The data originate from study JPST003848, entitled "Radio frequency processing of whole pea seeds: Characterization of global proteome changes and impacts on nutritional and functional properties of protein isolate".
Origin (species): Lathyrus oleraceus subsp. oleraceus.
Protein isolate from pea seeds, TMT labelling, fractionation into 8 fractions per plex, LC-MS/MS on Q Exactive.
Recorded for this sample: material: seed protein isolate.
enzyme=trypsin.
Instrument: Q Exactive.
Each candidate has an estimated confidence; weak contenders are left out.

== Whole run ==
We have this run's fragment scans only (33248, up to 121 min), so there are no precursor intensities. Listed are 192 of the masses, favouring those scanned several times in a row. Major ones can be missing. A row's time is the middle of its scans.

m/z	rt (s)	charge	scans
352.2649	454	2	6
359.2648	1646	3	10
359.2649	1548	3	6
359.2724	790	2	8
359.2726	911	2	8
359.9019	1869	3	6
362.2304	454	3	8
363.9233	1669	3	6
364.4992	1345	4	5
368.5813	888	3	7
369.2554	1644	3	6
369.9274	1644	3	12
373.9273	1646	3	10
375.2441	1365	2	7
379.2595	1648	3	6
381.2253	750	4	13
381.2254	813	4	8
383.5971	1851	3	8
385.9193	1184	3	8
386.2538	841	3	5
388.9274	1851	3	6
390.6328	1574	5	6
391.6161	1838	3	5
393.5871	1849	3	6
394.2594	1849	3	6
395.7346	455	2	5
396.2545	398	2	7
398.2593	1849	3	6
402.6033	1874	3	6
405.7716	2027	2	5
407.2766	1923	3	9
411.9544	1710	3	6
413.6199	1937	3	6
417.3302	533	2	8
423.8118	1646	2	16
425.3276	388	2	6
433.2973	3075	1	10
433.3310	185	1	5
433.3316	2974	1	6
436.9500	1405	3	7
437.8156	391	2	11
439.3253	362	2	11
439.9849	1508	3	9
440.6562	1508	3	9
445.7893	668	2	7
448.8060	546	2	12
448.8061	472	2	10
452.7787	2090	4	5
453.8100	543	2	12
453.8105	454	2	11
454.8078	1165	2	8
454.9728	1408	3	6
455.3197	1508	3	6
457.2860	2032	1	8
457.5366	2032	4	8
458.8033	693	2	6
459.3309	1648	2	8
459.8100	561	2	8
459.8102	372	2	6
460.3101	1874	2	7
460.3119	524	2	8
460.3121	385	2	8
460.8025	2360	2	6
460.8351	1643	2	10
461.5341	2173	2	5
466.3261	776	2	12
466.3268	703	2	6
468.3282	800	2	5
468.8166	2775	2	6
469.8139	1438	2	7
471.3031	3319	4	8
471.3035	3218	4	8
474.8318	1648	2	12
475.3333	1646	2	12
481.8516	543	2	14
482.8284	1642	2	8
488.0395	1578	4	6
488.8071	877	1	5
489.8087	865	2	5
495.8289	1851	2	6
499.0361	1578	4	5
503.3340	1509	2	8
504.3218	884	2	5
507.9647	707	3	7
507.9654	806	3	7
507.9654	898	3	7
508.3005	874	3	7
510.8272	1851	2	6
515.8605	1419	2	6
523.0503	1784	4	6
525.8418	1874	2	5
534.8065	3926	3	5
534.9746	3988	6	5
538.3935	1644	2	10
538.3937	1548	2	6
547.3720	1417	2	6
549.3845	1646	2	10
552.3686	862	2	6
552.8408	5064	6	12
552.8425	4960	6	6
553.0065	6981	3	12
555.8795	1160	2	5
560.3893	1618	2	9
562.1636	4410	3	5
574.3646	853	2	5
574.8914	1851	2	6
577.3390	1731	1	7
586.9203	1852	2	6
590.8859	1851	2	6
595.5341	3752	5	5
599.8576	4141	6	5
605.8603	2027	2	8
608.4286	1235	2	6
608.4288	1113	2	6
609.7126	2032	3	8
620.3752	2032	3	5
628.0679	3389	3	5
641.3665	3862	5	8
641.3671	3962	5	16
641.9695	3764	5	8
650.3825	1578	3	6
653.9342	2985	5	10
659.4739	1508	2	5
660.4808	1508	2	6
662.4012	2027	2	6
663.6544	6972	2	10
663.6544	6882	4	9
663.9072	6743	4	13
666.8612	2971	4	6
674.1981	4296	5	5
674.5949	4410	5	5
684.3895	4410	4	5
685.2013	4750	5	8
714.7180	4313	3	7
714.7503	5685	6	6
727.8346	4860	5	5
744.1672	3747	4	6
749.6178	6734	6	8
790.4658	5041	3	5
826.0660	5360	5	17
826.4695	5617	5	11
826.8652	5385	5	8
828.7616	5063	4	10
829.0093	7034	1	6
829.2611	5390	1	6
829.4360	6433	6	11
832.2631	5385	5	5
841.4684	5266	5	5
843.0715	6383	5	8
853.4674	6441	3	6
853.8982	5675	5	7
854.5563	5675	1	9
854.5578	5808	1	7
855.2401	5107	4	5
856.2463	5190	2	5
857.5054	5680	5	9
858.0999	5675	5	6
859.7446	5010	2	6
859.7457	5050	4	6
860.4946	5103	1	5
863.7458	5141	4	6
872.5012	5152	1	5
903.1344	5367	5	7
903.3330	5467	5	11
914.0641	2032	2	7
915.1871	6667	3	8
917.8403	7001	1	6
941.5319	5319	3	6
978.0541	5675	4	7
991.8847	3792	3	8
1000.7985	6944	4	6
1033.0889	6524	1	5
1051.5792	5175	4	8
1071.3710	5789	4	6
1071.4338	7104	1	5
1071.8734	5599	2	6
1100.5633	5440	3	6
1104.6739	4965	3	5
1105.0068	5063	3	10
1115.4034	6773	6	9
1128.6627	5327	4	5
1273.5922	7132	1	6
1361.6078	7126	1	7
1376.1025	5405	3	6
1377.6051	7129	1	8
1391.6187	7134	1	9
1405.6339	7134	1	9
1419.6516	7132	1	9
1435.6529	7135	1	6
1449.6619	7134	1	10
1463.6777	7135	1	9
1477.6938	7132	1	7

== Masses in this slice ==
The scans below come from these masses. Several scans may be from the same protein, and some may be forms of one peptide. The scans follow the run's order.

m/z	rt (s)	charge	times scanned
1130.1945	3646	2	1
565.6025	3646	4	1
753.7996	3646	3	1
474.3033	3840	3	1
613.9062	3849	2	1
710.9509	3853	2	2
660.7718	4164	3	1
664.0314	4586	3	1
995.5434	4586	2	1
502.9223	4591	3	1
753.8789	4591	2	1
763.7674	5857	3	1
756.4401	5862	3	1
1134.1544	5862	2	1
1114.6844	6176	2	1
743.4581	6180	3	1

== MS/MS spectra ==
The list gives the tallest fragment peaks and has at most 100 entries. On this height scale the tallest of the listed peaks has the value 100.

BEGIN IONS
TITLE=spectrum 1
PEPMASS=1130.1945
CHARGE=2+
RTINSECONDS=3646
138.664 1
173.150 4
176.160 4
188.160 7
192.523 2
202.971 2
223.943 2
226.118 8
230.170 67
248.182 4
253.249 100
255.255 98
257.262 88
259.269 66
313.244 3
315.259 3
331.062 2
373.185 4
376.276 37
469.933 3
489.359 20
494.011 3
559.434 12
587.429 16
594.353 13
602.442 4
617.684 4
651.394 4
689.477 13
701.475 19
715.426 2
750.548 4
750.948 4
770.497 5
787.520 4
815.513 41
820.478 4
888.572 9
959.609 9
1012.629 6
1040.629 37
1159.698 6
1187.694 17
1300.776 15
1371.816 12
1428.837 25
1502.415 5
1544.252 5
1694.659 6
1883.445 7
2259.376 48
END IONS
Suggested sequence: [TMT6plex]-K[TMT6plex]NNPQFLAGAASILK[TMT6plex], 99%
Protein: Cupin type-1 domain-containing protein (KIW84_076090, A0A9D4VX01)
Fragment annotation:
230.170: whole tag
373.185: int(PQF)
376.276: y1
489.359: y2
559.434: a1
587.429: b1
602.442: y3
689.477: y4
701.475: b2
787.520: a3
815.513: b3
888.572: y7
959.609: y8
1012.629: a5
1040.629: b5
1159.698: a6
1187.694: b6
1300.776: b7
1371.816: b8
1428.837: b9
2259.376: p

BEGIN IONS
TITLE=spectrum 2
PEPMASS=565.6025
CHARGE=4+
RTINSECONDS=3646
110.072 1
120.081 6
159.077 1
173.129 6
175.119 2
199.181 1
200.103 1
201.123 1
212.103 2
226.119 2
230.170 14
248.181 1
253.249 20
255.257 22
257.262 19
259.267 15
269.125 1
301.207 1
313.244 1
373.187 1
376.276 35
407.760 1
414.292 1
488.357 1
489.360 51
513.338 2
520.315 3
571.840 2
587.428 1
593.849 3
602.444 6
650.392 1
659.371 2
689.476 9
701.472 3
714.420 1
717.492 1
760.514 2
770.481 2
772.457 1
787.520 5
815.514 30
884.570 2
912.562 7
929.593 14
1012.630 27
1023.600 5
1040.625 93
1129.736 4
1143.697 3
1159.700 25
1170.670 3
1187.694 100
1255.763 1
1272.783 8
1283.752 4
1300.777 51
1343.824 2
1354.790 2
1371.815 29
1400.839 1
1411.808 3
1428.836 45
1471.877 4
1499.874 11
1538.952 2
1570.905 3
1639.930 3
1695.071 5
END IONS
The same neutral mass as scan 1, at another charge and at about the same time. The peaks in common include that scan's b6, b7, b8, b9, y1, y2, y3 and y4.
Suggested sequence: [TMT6plex]-K[TMT6plex]NNPQFLAGAASILK[TMT6plex], 99%
Protein: Cupin type-1 domain-containing protein (KIW84_076090, A0A9D4VX01)
Fragment annotation:
120.081: imm F
159.077: int(AS)
173.129: int(SI-CO)
200.103: int(AGA)
201.123: int(SI)
212.103: int(NP)
226.119: int(PQ)
230.170: whole tag
373.187: int(PQF)
376.276: y1
489.360: y2
587.428: b1
602.444: y3
689.476: y4
701.472: b2
714.420: y12-NH3++
760.514: y5
787.520: a3
815.514: b3
884.570: a4
912.562: b4
1012.630: a5
1023.600: b5-NH3
1040.625: b5
1159.700: a6
1170.670: b6-NH3
1187.694: b6
1272.783: a7
1283.752: b7-NH3
1300.777: b7
1343.824: a8
1354.790: b8-NH3
1371.815: b8
1400.839: a9
1411.808: b9-NH3
1428.836: b9
1471.877: a10
1499.874: b10
1570.905: b11
1639.930: b12-H2O

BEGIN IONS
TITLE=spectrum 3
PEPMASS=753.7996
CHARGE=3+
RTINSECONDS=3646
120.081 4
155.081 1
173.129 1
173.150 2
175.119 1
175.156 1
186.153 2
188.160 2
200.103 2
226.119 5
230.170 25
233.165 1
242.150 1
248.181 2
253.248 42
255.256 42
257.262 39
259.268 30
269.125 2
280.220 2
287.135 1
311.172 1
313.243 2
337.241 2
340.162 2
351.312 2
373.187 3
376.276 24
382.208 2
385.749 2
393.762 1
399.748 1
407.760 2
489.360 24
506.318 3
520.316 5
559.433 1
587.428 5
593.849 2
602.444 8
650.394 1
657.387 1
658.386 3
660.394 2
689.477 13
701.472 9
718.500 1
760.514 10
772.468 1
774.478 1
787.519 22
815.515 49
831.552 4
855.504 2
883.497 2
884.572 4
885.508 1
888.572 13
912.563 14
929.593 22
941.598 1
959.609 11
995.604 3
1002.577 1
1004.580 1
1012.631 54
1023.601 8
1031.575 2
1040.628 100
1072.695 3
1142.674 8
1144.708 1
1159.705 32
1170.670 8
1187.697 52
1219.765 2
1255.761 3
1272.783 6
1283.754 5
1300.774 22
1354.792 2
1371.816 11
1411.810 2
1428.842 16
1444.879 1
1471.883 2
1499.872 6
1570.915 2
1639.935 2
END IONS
The same neutral mass as scan 1, at another charge and at about the same time. Shared peaks include scan 1's b8, b9, y1, y2, y3, y4, y7 and y8.
Suggested sequence: [TMT6plex]-K[TMT6plex]NNPQFLAGAASILK[TMT6plex], 99%
Protein: Cupin type-1 domain-containing protein (KIW84_076090, A0A9D4VX01)
Fragment annotation:
120.081: imm F
200.103: int(AGA)
226.119: int(PQ)
230.170: whole tag
242.150: int(LAG)
287.135: int(GAAS)
340.162: int(NPQ)
373.187: int(PQF)
376.276: y1
399.748: b3-NH3++
489.360: y2
559.433: a1
587.428: b1
602.444: y3
689.477: y4
701.472: b2
760.514: y5
787.519: a3
815.515: b3
831.552: y6
884.572: a4
888.572: y7
912.563: b4
941.598: y8-H2O
959.609: y8
1012.631: a5
1023.601: b5-NH3
1040.628: b5
1072.695: y9
1159.705: a6
1170.670: b6-NH3
1187.697: b6
1219.765: y10
1272.783: a7
1283.754: b7-NH3
1300.774: b7
1354.792: b8-NH3
1371.816: b8
1411.810: b9-NH3
1428.842: b9
1444.879: y12
1471.883: a10
1499.872: b10
1570.915: b11
1639.935: b12-H2O

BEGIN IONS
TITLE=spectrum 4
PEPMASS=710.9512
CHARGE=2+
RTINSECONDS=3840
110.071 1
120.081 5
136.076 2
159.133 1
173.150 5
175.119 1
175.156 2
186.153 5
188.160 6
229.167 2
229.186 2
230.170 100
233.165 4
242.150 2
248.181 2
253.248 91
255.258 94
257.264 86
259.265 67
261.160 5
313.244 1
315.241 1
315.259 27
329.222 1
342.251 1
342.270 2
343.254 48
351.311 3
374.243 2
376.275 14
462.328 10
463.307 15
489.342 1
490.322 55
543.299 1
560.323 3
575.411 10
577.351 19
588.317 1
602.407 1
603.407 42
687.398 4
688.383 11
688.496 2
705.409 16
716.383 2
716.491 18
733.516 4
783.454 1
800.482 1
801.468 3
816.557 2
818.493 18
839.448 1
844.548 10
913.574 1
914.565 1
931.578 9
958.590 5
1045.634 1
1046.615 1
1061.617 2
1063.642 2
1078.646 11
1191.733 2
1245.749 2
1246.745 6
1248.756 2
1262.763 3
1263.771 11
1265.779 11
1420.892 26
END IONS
Suggested sequence: [TMT6plex]-LFLLQNSK[TMT6plex], 99%
Protein: Cupin type-1 domain-containing protein (KIW84_076090, A0A9D4VX01)
Fragment annotation:
120.081: imm F
230.170: whole tag
315.259: a1
343.254: b1
374.243: int(FLL)
376.275: y1
462.328: a2
463.307: y2
490.322: b2
560.323: y3-NH3
575.411: a3
577.351: y3
603.407: b3
687.398: y4-H2O
688.383: y4-NH3
688.496: a4
705.409: y4
716.491: b4
800.482: y5-H2O
801.468: y5-NH3
816.557: a5
818.493: y5
844.548: b5
913.574: y6-H2O
931.578: y6
958.590: b6
1061.617: y7-NH3
1078.646: y7
1420.892: p

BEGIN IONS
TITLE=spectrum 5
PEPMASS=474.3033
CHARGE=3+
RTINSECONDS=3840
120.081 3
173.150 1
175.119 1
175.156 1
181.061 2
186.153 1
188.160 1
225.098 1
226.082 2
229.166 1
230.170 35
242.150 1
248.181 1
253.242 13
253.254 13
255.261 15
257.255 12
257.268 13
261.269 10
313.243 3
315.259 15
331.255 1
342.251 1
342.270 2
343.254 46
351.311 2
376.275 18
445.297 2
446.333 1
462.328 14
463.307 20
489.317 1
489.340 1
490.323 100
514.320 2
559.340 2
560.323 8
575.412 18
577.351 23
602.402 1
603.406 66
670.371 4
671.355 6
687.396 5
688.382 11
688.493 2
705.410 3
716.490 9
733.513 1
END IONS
Same neutral mass as scan 4, at another charge and at about the same time. Shared peaks include that scan's b1, b2, b3, b4, y1, y2, y3 and y4.
Suggested sequence: [TMT6plex]-LFLLQNSK[TMT6plex], 99%
Protein: Cupin type-1 domain-containing protein (KIW84_076090, A0A9D4VX01)
Fragment annotation:
120.081: imm F
230.170: whole tag
242.150: int(LQ)
315.259: a1
343.254: b1
376.275: y1
445.297: y2-H2O
462.328: a2
463.307: y2
490.323: b2
559.340: y3-H2O
560.323: y3-NH3
575.412: a3
577.351: y3
603.406: b3
687.396: y4-H2O
688.382: y4-NH3
688.493: a4
705.410: y4
716.490: b4

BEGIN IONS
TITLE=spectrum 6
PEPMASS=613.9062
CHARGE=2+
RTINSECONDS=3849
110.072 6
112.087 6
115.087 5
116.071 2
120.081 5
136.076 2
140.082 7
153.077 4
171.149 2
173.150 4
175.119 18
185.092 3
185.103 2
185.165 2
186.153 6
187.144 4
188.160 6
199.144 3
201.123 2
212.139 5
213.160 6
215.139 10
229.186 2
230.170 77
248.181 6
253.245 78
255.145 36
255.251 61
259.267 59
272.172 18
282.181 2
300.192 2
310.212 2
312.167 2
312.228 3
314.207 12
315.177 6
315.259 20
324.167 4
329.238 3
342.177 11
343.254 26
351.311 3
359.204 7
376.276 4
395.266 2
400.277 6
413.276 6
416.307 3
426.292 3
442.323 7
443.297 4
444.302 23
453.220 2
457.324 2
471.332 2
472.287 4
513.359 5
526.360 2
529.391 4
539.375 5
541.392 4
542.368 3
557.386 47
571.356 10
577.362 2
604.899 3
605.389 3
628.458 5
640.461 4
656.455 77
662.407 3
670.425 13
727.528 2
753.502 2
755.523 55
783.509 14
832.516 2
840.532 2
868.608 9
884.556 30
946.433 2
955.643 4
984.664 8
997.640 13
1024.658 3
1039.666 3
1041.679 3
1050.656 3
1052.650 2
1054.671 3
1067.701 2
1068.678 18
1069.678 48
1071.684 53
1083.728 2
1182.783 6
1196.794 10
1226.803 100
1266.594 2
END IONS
Suggested sequence: [TMT6plex]-LTLVVISPR, 99%
Protein: Phytocyanin domain-containing protein (KIW84_044265, A0A9D4XKN2)
Fragment annotation:
112.087: imm R-NH3
175.119: y1
230.170: whole tag
255.145: y2-NH3
272.172: y2
282.181: int(VIS-H2O)
300.192: int(VIS)
312.228: int(LVV)
314.207: int(TLV)
315.259: a1
342.177: y3-NH3
343.254: b1
359.204: y3
413.276: int(TLVV)
416.307: a2
426.292: b2-H2O
444.302: b2
472.287: y4
529.391: a3
539.375: b3-H2O
557.386: b3
571.356: y5
604.899: p-H2O++
605.389: p-NH3++
628.458: a4
656.455: b4
670.425: y6
727.528: a5
755.523: b5
783.509: y7
868.608: b6
884.556: y8
955.643: b7
1226.803: p

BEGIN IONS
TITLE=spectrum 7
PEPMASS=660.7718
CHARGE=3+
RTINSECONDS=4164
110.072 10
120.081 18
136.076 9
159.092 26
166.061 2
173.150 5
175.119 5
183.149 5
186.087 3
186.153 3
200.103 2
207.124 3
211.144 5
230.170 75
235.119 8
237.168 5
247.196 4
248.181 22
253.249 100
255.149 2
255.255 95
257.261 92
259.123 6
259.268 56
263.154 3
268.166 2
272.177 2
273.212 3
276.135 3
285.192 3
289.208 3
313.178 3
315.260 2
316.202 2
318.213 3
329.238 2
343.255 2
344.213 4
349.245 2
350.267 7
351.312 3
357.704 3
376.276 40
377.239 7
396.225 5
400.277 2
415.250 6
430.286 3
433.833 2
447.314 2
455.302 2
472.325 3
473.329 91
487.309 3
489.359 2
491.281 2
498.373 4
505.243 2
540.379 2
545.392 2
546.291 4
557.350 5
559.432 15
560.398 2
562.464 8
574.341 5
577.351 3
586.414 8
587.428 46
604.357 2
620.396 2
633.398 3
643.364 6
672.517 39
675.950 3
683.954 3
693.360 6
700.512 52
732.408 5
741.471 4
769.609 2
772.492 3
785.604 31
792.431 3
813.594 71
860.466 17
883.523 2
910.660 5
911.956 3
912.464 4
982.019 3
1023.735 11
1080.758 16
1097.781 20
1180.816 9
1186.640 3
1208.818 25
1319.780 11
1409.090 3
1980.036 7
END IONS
Suggested sequence: [TMT6plex]-K[TMT6plex]IIPLGQWLPK[TMT6plex], 99%
Protein: Gamma carbonic anhydrase-like 2 (KIW84_070965, A0A9D4VIZ5)
Fragment annotation:
159.092: imm W
230.170: whole tag
237.168: y2++
268.166: int(PLG)
376.276: y1
396.225: int(PLGQ)
447.314: b4-NH3++
473.329: y2
559.432: a1
586.414: y3
587.428: b1
672.517: a2
700.512: b2
772.492: y4
785.604: a3
813.594: b3
883.523: y5-NH3
1023.735: b5
1080.758: b6
1180.816: a7
1208.818: b7

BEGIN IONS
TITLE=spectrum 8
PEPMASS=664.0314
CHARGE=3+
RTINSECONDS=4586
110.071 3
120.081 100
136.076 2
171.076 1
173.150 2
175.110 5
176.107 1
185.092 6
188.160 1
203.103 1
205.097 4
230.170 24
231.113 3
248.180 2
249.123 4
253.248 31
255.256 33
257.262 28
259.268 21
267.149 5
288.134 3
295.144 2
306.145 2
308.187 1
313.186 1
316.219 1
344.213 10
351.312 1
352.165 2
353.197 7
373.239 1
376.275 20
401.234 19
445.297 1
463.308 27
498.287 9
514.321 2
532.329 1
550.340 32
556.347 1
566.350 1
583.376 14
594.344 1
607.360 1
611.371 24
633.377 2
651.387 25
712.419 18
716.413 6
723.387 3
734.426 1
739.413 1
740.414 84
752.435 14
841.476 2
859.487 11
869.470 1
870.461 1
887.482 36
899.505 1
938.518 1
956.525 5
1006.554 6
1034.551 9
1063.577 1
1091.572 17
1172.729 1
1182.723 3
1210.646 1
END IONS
Suggested sequence: [TMT6plex]-NGPLEFFGFTTSSK[TMT6plex], 99%
Protein: Cupin type-1 domain-containing protein (KIW84_076090, A0A9D4VX01)
Fragment annotation:
120.081: imm F
185.092: int(TT-H2O)
203.103: int(TT)
205.097: int(FG)
230.170: whole tag
231.113: int(FT-H2O)
249.123: int(FT)
267.149: int(FF-CO)
288.134: int(GFT-H2O)
295.144: int(FF)
306.145: int(GFT)
316.219: a1
344.213: b1
352.165: int(FFG)
373.239: a2
376.275: y1
401.234: b2
445.297: y2-H2O
463.308: y2
498.287: b3
532.329: y3-H2O
550.340: y3
583.376: a4
594.344: b4-NH3
611.371: b4
633.377: y4-H2O
651.387: y4
712.419: a5
723.387: b5-NH3
734.426: y5-H2O
740.414: b5
752.435: y5
859.487: a6
869.470: b6-H2O
870.461: b6-NH3
887.482: b6
899.505: y6
938.518: y7-H2O
956.525: y7
1006.554: a7
1034.551: b7
1063.577: a8
1091.572: b8

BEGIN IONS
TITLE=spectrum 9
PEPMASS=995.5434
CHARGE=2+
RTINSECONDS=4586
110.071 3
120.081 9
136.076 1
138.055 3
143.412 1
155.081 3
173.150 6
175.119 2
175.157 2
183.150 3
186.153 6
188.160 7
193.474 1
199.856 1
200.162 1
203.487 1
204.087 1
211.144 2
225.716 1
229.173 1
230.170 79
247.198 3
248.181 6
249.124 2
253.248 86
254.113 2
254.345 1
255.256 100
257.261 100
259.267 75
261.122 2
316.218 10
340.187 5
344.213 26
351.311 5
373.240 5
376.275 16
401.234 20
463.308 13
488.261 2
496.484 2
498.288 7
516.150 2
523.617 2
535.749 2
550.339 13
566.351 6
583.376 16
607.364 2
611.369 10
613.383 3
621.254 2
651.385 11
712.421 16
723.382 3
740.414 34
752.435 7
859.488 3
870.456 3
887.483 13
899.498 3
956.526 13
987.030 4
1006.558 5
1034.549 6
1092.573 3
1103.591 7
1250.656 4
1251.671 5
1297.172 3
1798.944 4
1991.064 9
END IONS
The same neutral mass as scan 8, at another charge and at about the same time. The peaks in common include that scan's b7, y1, y2, y3, y4, y5, y6 and y7.
Suggested sequence: [TMT6plex]-NGPLEFFGFTTSSK[TMT6plex], 99%
Protein: Cupin type-1 domain-containing protein (KIW84_076090, A0A9D4VX01)
Fragment annotation:
120.081: imm F
230.170: whole tag
316.218: a1
340.187: int(PLE)
344.213: b1
373.240: a2
376.275: y1
401.234: b2
463.308: y2
498.288: b3
550.339: y3
583.376: a4
611.369: b4
651.385: y4
712.421: a5
723.382: b5-NH3
740.414: b5
752.435: y5
859.488: a6
870.456: b6-NH3
887.483: b6
899.498: y6
956.526: y7
987.030: p-NH3++
1006.558: a7
1034.549: b7
1103.591: y8
1250.656: y9
1251.671: y9 M+1

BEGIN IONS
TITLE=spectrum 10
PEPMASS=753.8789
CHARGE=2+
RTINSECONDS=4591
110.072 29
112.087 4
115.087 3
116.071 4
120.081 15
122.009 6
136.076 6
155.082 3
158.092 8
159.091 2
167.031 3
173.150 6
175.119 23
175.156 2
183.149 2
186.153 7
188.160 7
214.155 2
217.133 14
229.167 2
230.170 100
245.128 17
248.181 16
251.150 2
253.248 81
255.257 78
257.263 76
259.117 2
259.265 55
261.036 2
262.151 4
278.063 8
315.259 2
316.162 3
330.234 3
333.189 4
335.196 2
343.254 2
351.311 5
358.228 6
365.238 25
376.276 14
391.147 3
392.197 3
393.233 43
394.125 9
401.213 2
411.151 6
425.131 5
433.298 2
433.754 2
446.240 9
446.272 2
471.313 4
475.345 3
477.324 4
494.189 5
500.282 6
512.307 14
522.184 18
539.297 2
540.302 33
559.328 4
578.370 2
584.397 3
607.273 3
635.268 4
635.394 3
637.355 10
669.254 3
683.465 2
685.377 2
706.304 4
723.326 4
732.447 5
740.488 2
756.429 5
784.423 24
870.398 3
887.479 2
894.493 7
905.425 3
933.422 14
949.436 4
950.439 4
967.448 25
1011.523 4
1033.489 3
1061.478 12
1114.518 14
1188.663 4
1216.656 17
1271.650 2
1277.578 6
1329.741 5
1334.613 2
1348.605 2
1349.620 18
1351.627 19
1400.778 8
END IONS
Suggested sequence: [+229.1629]-YFPFC[+45.9877]QIASR, 90%
Protein: Cupin type-1 domain-containing protein (KIW84_076090, A0A9D4VX01)
Fragment annotation:
112.087: imm R-NH3
120.081: imm F
136.076: imm Y
158.092: y1-NH3
175.119: y1
230.170: whole tag
262.151: y2
316.162: y3-NH3
333.189: y3
365.238: a1
391.147: int(C[+45.9877]QI)
392.197: int(FPF)
393.233: b1
394.125: int(PFC[+45.9877])
425.131: int(FC[+45.9877]Q)
446.272: y4
512.307: a2
522.184: int(PFC[+45.9877]Q)
540.302: b2
635.268: int(PFC[+45.9877]QI)
637.355: b3
706.304: y6-NH3
723.326: y6
756.429: a4
784.423: b4
870.398: y7
905.425: a5
933.422: b5
949.436: y8-H2O
950.439: y8-H2O M+1
967.448: y8
1033.489: a6
1061.478: b6
1114.518: y9

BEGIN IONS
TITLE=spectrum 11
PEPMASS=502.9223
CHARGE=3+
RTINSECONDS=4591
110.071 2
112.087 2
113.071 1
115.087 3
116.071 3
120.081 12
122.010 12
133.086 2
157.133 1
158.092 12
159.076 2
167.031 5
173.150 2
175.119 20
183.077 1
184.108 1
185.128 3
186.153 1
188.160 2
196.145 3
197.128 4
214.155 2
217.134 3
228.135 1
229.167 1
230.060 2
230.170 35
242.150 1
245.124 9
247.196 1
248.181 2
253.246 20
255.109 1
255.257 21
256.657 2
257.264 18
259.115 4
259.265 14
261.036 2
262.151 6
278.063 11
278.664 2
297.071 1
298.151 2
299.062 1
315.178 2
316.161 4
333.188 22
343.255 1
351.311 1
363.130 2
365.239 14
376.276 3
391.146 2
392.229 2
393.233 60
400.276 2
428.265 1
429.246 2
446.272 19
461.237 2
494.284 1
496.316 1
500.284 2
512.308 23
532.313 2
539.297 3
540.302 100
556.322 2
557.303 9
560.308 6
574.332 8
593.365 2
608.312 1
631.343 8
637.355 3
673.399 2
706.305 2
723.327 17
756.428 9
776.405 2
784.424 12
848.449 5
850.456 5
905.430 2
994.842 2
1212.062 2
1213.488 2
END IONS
Same neutral mass as scan 10, in a different charge state and at about the same time. Shared peaks include scan 10's b2, b3, b4, y1, y2, y3, y4 and y6.
Suggested sequence: [+229.1629]-YFPFC[+45.9877]QIASR, 90%
Protein: Cupin type-1 domain-containing protein (KIW84_076090, A0A9D4VX01)
Fragment annotation:
112.087: imm R-NH3
120.081: imm F
157.133: int(IA-CO)
158.092: y1-NH3
159.076: int(AS)
175.119: y1
185.128: int(IA)
214.155: int(QI-CO)
230.170: whole tag
242.150: int(QI)
245.124: y2-NH3
262.151: y2
278.063: int(C[+45.9877]Q)
278.664: y5-H2O++
297.071: int(FC[+45.9877])
315.178: y3-H2O
316.161: y3-NH3
333.188: y3
365.239: a1
391.146: int(C[+45.9877]QI)
393.233: b1
428.265: y4-H2O
429.246: y4-NH3
446.272: y4
512.308: a2
540.302: b2
556.322: y5-H2O
557.303: y5-NH3
574.332: y5
637.355: b3
706.305: y6-NH3
723.327: y6
756.428: a4
784.424: b4

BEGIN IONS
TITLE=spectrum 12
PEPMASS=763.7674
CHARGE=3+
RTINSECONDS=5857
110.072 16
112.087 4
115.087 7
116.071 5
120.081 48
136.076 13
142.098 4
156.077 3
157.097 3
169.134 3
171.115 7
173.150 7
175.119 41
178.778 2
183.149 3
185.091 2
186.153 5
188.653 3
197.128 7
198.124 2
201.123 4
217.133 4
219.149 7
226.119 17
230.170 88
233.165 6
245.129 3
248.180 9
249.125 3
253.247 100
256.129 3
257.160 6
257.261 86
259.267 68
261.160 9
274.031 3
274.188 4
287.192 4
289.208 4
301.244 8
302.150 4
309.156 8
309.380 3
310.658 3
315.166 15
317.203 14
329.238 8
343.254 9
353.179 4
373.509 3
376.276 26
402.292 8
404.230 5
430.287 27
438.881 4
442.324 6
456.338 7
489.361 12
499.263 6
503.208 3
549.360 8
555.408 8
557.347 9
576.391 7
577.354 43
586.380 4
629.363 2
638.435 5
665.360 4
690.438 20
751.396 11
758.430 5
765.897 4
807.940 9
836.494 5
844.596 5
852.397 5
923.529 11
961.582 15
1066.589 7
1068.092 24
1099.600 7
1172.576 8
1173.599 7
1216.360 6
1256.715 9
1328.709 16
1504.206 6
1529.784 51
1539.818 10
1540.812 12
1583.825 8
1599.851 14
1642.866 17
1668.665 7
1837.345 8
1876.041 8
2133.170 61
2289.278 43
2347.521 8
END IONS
Suggested sequence: [TMT6plex]-SLFIPQYLDSNLIIFVR, carrying a sodium ion in place of a proton (+21.982 Da) at an undetermined site, 90%
Protein: Cupin type-1 domain-containing protein (KIW84_076090, A0A9D4VX01)
Fragment annotation:
112.087: imm R-NH3
120.081: imm F
136.076: imm Y
175.119: y1
230.170: whole tag
257.160: y2-NH3
274.188: y2
289.208: a1
315.166: int(SNL)
317.203: b1
402.292: a2
404.230: y3-NH3
430.287: b2
549.360: a3
577.354: b3
690.438: b4
961.582: y8
1328.709: b9
1529.784: b11
1599.851: y13
1642.866: b12
2289.278: p

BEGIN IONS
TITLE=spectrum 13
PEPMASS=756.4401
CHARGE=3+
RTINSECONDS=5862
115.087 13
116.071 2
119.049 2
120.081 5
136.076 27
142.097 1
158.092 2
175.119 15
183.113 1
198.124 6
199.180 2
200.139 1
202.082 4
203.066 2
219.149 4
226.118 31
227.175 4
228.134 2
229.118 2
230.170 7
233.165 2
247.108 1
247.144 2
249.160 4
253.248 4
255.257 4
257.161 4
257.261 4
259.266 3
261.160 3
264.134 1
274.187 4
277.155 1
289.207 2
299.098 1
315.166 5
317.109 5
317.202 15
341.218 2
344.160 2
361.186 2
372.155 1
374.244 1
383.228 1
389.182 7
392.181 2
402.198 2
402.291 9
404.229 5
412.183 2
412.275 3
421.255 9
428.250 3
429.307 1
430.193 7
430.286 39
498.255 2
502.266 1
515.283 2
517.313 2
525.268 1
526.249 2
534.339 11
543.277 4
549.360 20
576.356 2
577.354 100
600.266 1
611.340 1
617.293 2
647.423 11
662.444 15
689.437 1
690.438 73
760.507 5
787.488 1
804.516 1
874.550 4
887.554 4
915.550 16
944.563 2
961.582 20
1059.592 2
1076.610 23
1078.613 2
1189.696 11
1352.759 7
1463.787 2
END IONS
Against scan 12, this peptide measures about 21.98 Da lighter. Recurring here: that scan's b1, b2, b3, b4, y1, y2 and y8.
Suggested sequence: [TMT6plex]-SLFIPQYLDSNLIIFVR, 99%
Protein: Cupin type-1 domain-containing protein (KIW84_076090, A0A9D4VX01)
Fragment annotation:
120.081: imm F
136.076: imm Y
158.092: y1-NH3
175.119: y1
198.124: int(PQ-CO)
199.180: int(LI-CO)
200.139: int(NL-CO)
202.082: int(SN)
203.066: int(DS)
219.149: int(FV-CO)
226.118: int(PQ)
227.175: int(LI)
228.134: int(NL)
229.118: int(LD)
230.170: whole tag
233.165: int(LF-CO)
247.144: int(FV)
249.160: int(YL-CO)
257.161: y2-NH3
261.160: int(LF)
274.187: y2
277.155: int(YL)
289.207: a1
299.098: int(DSN-H2O)
315.166: int(SNL)
317.109: int(DSN)
317.202: b1
341.218: int(NLI)
374.244: int(LFI)
389.182: int(PQY)
392.181: int(YLD)
402.291: a2
404.229: y3-NH3
412.275: b2-H2O
421.255: y3
428.250: int(SNLI)
430.193: int(LDSN)
430.286: b2
502.266: int(IPQY)
517.313: y4-NH3
534.339: y4
549.360: a3
577.354: b3
617.293: int(PQYLD)
647.423: y5
662.444: a4
690.438: b4
760.507: y6
787.488: b5
874.550: y7
887.554: a6
915.550: b6
944.563: y8-NH3
961.582: y8
1059.592: y9-NH3
1076.610: y9
1078.613: b7
1189.696: y10
1352.759: y11
1463.787: y12-NH3

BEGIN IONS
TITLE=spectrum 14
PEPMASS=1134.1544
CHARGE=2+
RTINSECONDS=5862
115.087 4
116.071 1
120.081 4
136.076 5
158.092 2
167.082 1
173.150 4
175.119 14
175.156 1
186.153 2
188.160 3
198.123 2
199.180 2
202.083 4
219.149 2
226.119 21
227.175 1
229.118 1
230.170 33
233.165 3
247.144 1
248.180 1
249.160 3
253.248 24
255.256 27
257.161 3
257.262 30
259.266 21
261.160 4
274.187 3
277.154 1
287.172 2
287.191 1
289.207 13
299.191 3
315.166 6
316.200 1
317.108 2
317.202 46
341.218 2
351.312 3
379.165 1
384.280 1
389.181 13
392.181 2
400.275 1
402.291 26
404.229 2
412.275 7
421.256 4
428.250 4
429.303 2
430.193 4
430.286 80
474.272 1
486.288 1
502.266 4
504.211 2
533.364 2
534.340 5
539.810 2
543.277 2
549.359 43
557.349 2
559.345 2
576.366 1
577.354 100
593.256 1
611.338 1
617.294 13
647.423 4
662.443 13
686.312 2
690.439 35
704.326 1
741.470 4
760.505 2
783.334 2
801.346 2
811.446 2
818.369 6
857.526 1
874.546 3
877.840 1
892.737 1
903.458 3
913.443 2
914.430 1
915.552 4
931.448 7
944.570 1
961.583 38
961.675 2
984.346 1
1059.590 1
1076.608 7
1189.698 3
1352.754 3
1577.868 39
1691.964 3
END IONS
The same neutral mass as scan 13, in a different charge state and at about the same time. Recurring here: scan 13's y4, y5, y6, y7, y8, y9, y10 and y11.
Suggested sequence: [TMT6plex]-SLFIPQYLDSNLIIFVR, 99%
Protein: Cupin type-1 domain-containing protein (KIW84_076090, A0A9D4VX01)
Fragment annotation:
120.081: imm F
136.076: imm Y
158.092: y1-NH3
175.119: y1
198.123: int(PQ-CO)
199.180: int(LI-CO)
202.083: int(SN)
219.149: int(FV-CO)
226.119: int(PQ)
227.175: int(LI)
229.118: int(LD)
230.170: whole tag
233.165: int(LF-CO)
247.144: int(FV)
249.160: int(YL-CO)
257.161: y2-NH3
261.160: int(LF)
274.187: y2
277.154: int(YL)
289.207: a1
315.166: int(SNL)
317.108: int(DSN)
317.202: b1
341.218: int(NLI)
389.181: int(PQY)
392.181: int(YLD)
402.291: a2
404.229: y3-NH3
412.275: b2-H2O
421.256: y3
428.250: int(SNLI)
430.193: int(LDSN)
430.286: b2
502.266: int(IPQY)
534.340: y4
549.359: a3
559.345: b3-H2O
577.354: b3
617.294: int(PQYLD)
647.423: y5
662.443: a4
690.439: b4
704.326: int(PQYLDS)
760.505: y6
857.526: y7-NH3
874.546: y7
915.552: b6
961.583: y8
1059.590: y9-NH3
1076.608: y9
1189.698: y10
1352.754: y11
1577.868: y13

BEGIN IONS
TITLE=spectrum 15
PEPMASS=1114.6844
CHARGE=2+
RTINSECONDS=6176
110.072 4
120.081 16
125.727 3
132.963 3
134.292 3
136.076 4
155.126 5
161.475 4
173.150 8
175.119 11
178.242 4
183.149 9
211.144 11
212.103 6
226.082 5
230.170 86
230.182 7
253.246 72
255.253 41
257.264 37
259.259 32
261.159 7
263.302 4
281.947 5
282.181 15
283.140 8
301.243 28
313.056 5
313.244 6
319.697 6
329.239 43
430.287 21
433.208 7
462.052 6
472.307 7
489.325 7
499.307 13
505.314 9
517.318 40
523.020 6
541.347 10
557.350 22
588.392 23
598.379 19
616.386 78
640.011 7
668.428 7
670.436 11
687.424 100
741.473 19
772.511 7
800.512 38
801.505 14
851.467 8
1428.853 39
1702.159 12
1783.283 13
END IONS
Suggested sequence: [TMT6plex]-VTSVAIPIALAGTSLFLIGR, 90%
Protein: Uncharacterized protein (KIW84_057173, A0A9D4X2J3)
Fragment annotation:
120.081: imm F
175.119: y1
183.149: int(IP-CO)
211.144: int(IP)
230.170: whole tag
261.159: int(LF)
282.181: int(AIP)
301.243: a1
329.239: b1
430.287: b2
489.325: a3
499.307: b3-H2O
517.318: b3
588.392: a4
598.379: b4-H2O
616.386: b4
687.424: b5
772.511: a6
800.512: b6
1428.853: y14

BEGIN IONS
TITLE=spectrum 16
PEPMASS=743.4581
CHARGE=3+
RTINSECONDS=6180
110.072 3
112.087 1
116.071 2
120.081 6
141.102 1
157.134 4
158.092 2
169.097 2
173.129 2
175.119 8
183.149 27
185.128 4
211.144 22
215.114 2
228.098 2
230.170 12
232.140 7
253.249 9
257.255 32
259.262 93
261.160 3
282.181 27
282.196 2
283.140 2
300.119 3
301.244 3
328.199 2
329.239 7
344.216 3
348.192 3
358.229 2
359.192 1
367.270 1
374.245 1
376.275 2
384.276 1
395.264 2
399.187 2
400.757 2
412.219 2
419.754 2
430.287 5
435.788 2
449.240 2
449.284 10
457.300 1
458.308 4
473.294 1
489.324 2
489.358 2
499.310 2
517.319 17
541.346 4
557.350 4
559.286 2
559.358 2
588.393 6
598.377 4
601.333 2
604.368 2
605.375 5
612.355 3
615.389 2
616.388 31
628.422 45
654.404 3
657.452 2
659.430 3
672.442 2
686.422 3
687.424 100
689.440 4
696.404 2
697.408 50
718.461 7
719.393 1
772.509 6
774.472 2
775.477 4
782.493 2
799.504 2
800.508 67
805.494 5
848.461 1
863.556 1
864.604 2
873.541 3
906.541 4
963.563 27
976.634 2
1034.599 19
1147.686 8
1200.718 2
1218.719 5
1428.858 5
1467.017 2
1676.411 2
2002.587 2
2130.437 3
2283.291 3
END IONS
Same neutral mass as scan 15, at another charge and at about the same time. The peaks in common include that scan's b1, b2, b3, b4, b5, b6, y1 and y14.
Suggested sequence: [TMT6plex]-VTSVAIPIALAGTSLFLIGR, 99%
Protein: Uncharacterized protein (KIW84_057173, A0A9D4X2J3)
Fragment annotation:
112.087: imm R-NH3
120.081: imm F
157.134: int(AI-CO)
158.092: y1-NH3
175.119: y1
183.149: int(IP-CO)
185.128: int(AI)
211.144: int(IP)
215.114: y2-NH3
230.170: whole tag
232.140: y2
261.160: int(LF)
282.181: int(AIP)
301.244: a1
328.199: y3-NH3
329.239: b1
348.192: int(SLF)
359.192: int(TSVA)
374.245: int(LFL)
395.264: int(AIPI)
430.287: b2
449.240: int(TSLF)
458.308: y4
489.324: a3
499.310: b3-H2O
517.319: b3
588.393: a4
598.377: b4-H2O
605.375: y5
616.388: b4
659.430: a5
687.424: b5
718.461: y6
772.509: a6
782.493: b6-H2O
800.508: b6
805.494: y7
906.541: y8
963.563: y9
1034.599: y10
1147.686: y11
1200.718: y12-H2O
1218.719: y12
1428.858: y14

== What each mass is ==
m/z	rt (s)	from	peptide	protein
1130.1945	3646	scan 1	[TMT6plex]-K[TMT6plex]NNPQFLAGAASILK[TMT6plex]	Cupin type-1 domain-containing protein (A0A9D4VX01)
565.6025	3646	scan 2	[TMT6plex]-K[TMT6plex]NNPQFLAGAASILK[TMT6plex]	Cupin type-1 domain-containing protein (A0A9D4VX01)
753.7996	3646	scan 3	[TMT6plex]-K[TMT6plex]NNPQFLAGAASILK[TMT6plex]	Cupin type-1 domain-containing protein (A0A9D4VX01)
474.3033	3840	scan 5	[TMT6plex]-LFLLQNSK[TMT6plex]	Cupin type-1 domain-containing protein (A0A9D4VX01)
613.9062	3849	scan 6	[TMT6plex]-LTLVVISPR	Phytocyanin domain-containing protein (A0A9D4XKN2)
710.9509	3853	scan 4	[TMT6plex]-LFLLQNSK[TMT6plex]	Cupin type-1 domain-containing protein (A0A9D4VX01)
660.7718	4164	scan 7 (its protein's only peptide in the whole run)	[TMT6plex]-K[TMT6plex]IIPLGQWLPK[TMT6plex]	Gamma carbonic anhydrase-like 2 (A0A9D4VIZ5) (rests on one peptide)
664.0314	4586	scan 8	[TMT6plex]-NGPLEFFGFTTSSK[TMT6plex]	Cupin type-1 domain-containing protein (A0A9D4VX01)
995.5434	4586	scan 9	[TMT6plex]-NGPLEFFGFTTSSK[TMT6plex]	Cupin type-1 domain-containing protein (A0A9D4VX01)
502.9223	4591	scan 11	[+229.1629]-YFPFC[+45.9877]QIASR	Cupin type-1 domain-containing protein (A0A9D4VX01)
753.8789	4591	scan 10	[+229.1629]-YFPFC[+45.9877]QIASR	Cupin type-1 domain-containing protein (A0A9D4VX01)
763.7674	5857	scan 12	[TMT6plex]-SLFIPQYLDSNLIIFVR, carrying a sodium ion in place of a proton (+21.982 Da) at an undetermined site	Cupin type-1 domain-containing protein (A0A9D4VX01)
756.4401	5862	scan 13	[TMT6plex]-SLFIPQYLDSNLIIFVR	Cupin type-1 domain-containing protein (A0A9D4VX01)
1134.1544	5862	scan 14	[TMT6plex]-SLFIPQYLDSNLIIFVR	Cupin type-1 domain-containing protein (A0A9D4VX01)
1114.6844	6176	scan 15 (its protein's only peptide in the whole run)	[TMT6plex]-VTSVAIPIALAGTSLFLIGR	Uncharacterized protein (A0A9D4X2J3) (rests on one peptide)
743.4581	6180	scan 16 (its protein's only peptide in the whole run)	[TMT6plex]-VTSVAIPIALAGTSLFLIGR	Uncharacterized protein (A0A9D4X2J3) (rests on one peptide)

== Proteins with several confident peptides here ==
- Scans 1, 2, 3, 4, 5, 8, 9, 10, 11, 12, 13 and 14: 5 peptides of Cupin type-1 domain-containing protein (KIW84_076090, A0A9D4VX01). These scans cover residues 9-16, 52-68 and 344-382 of its 454 residues.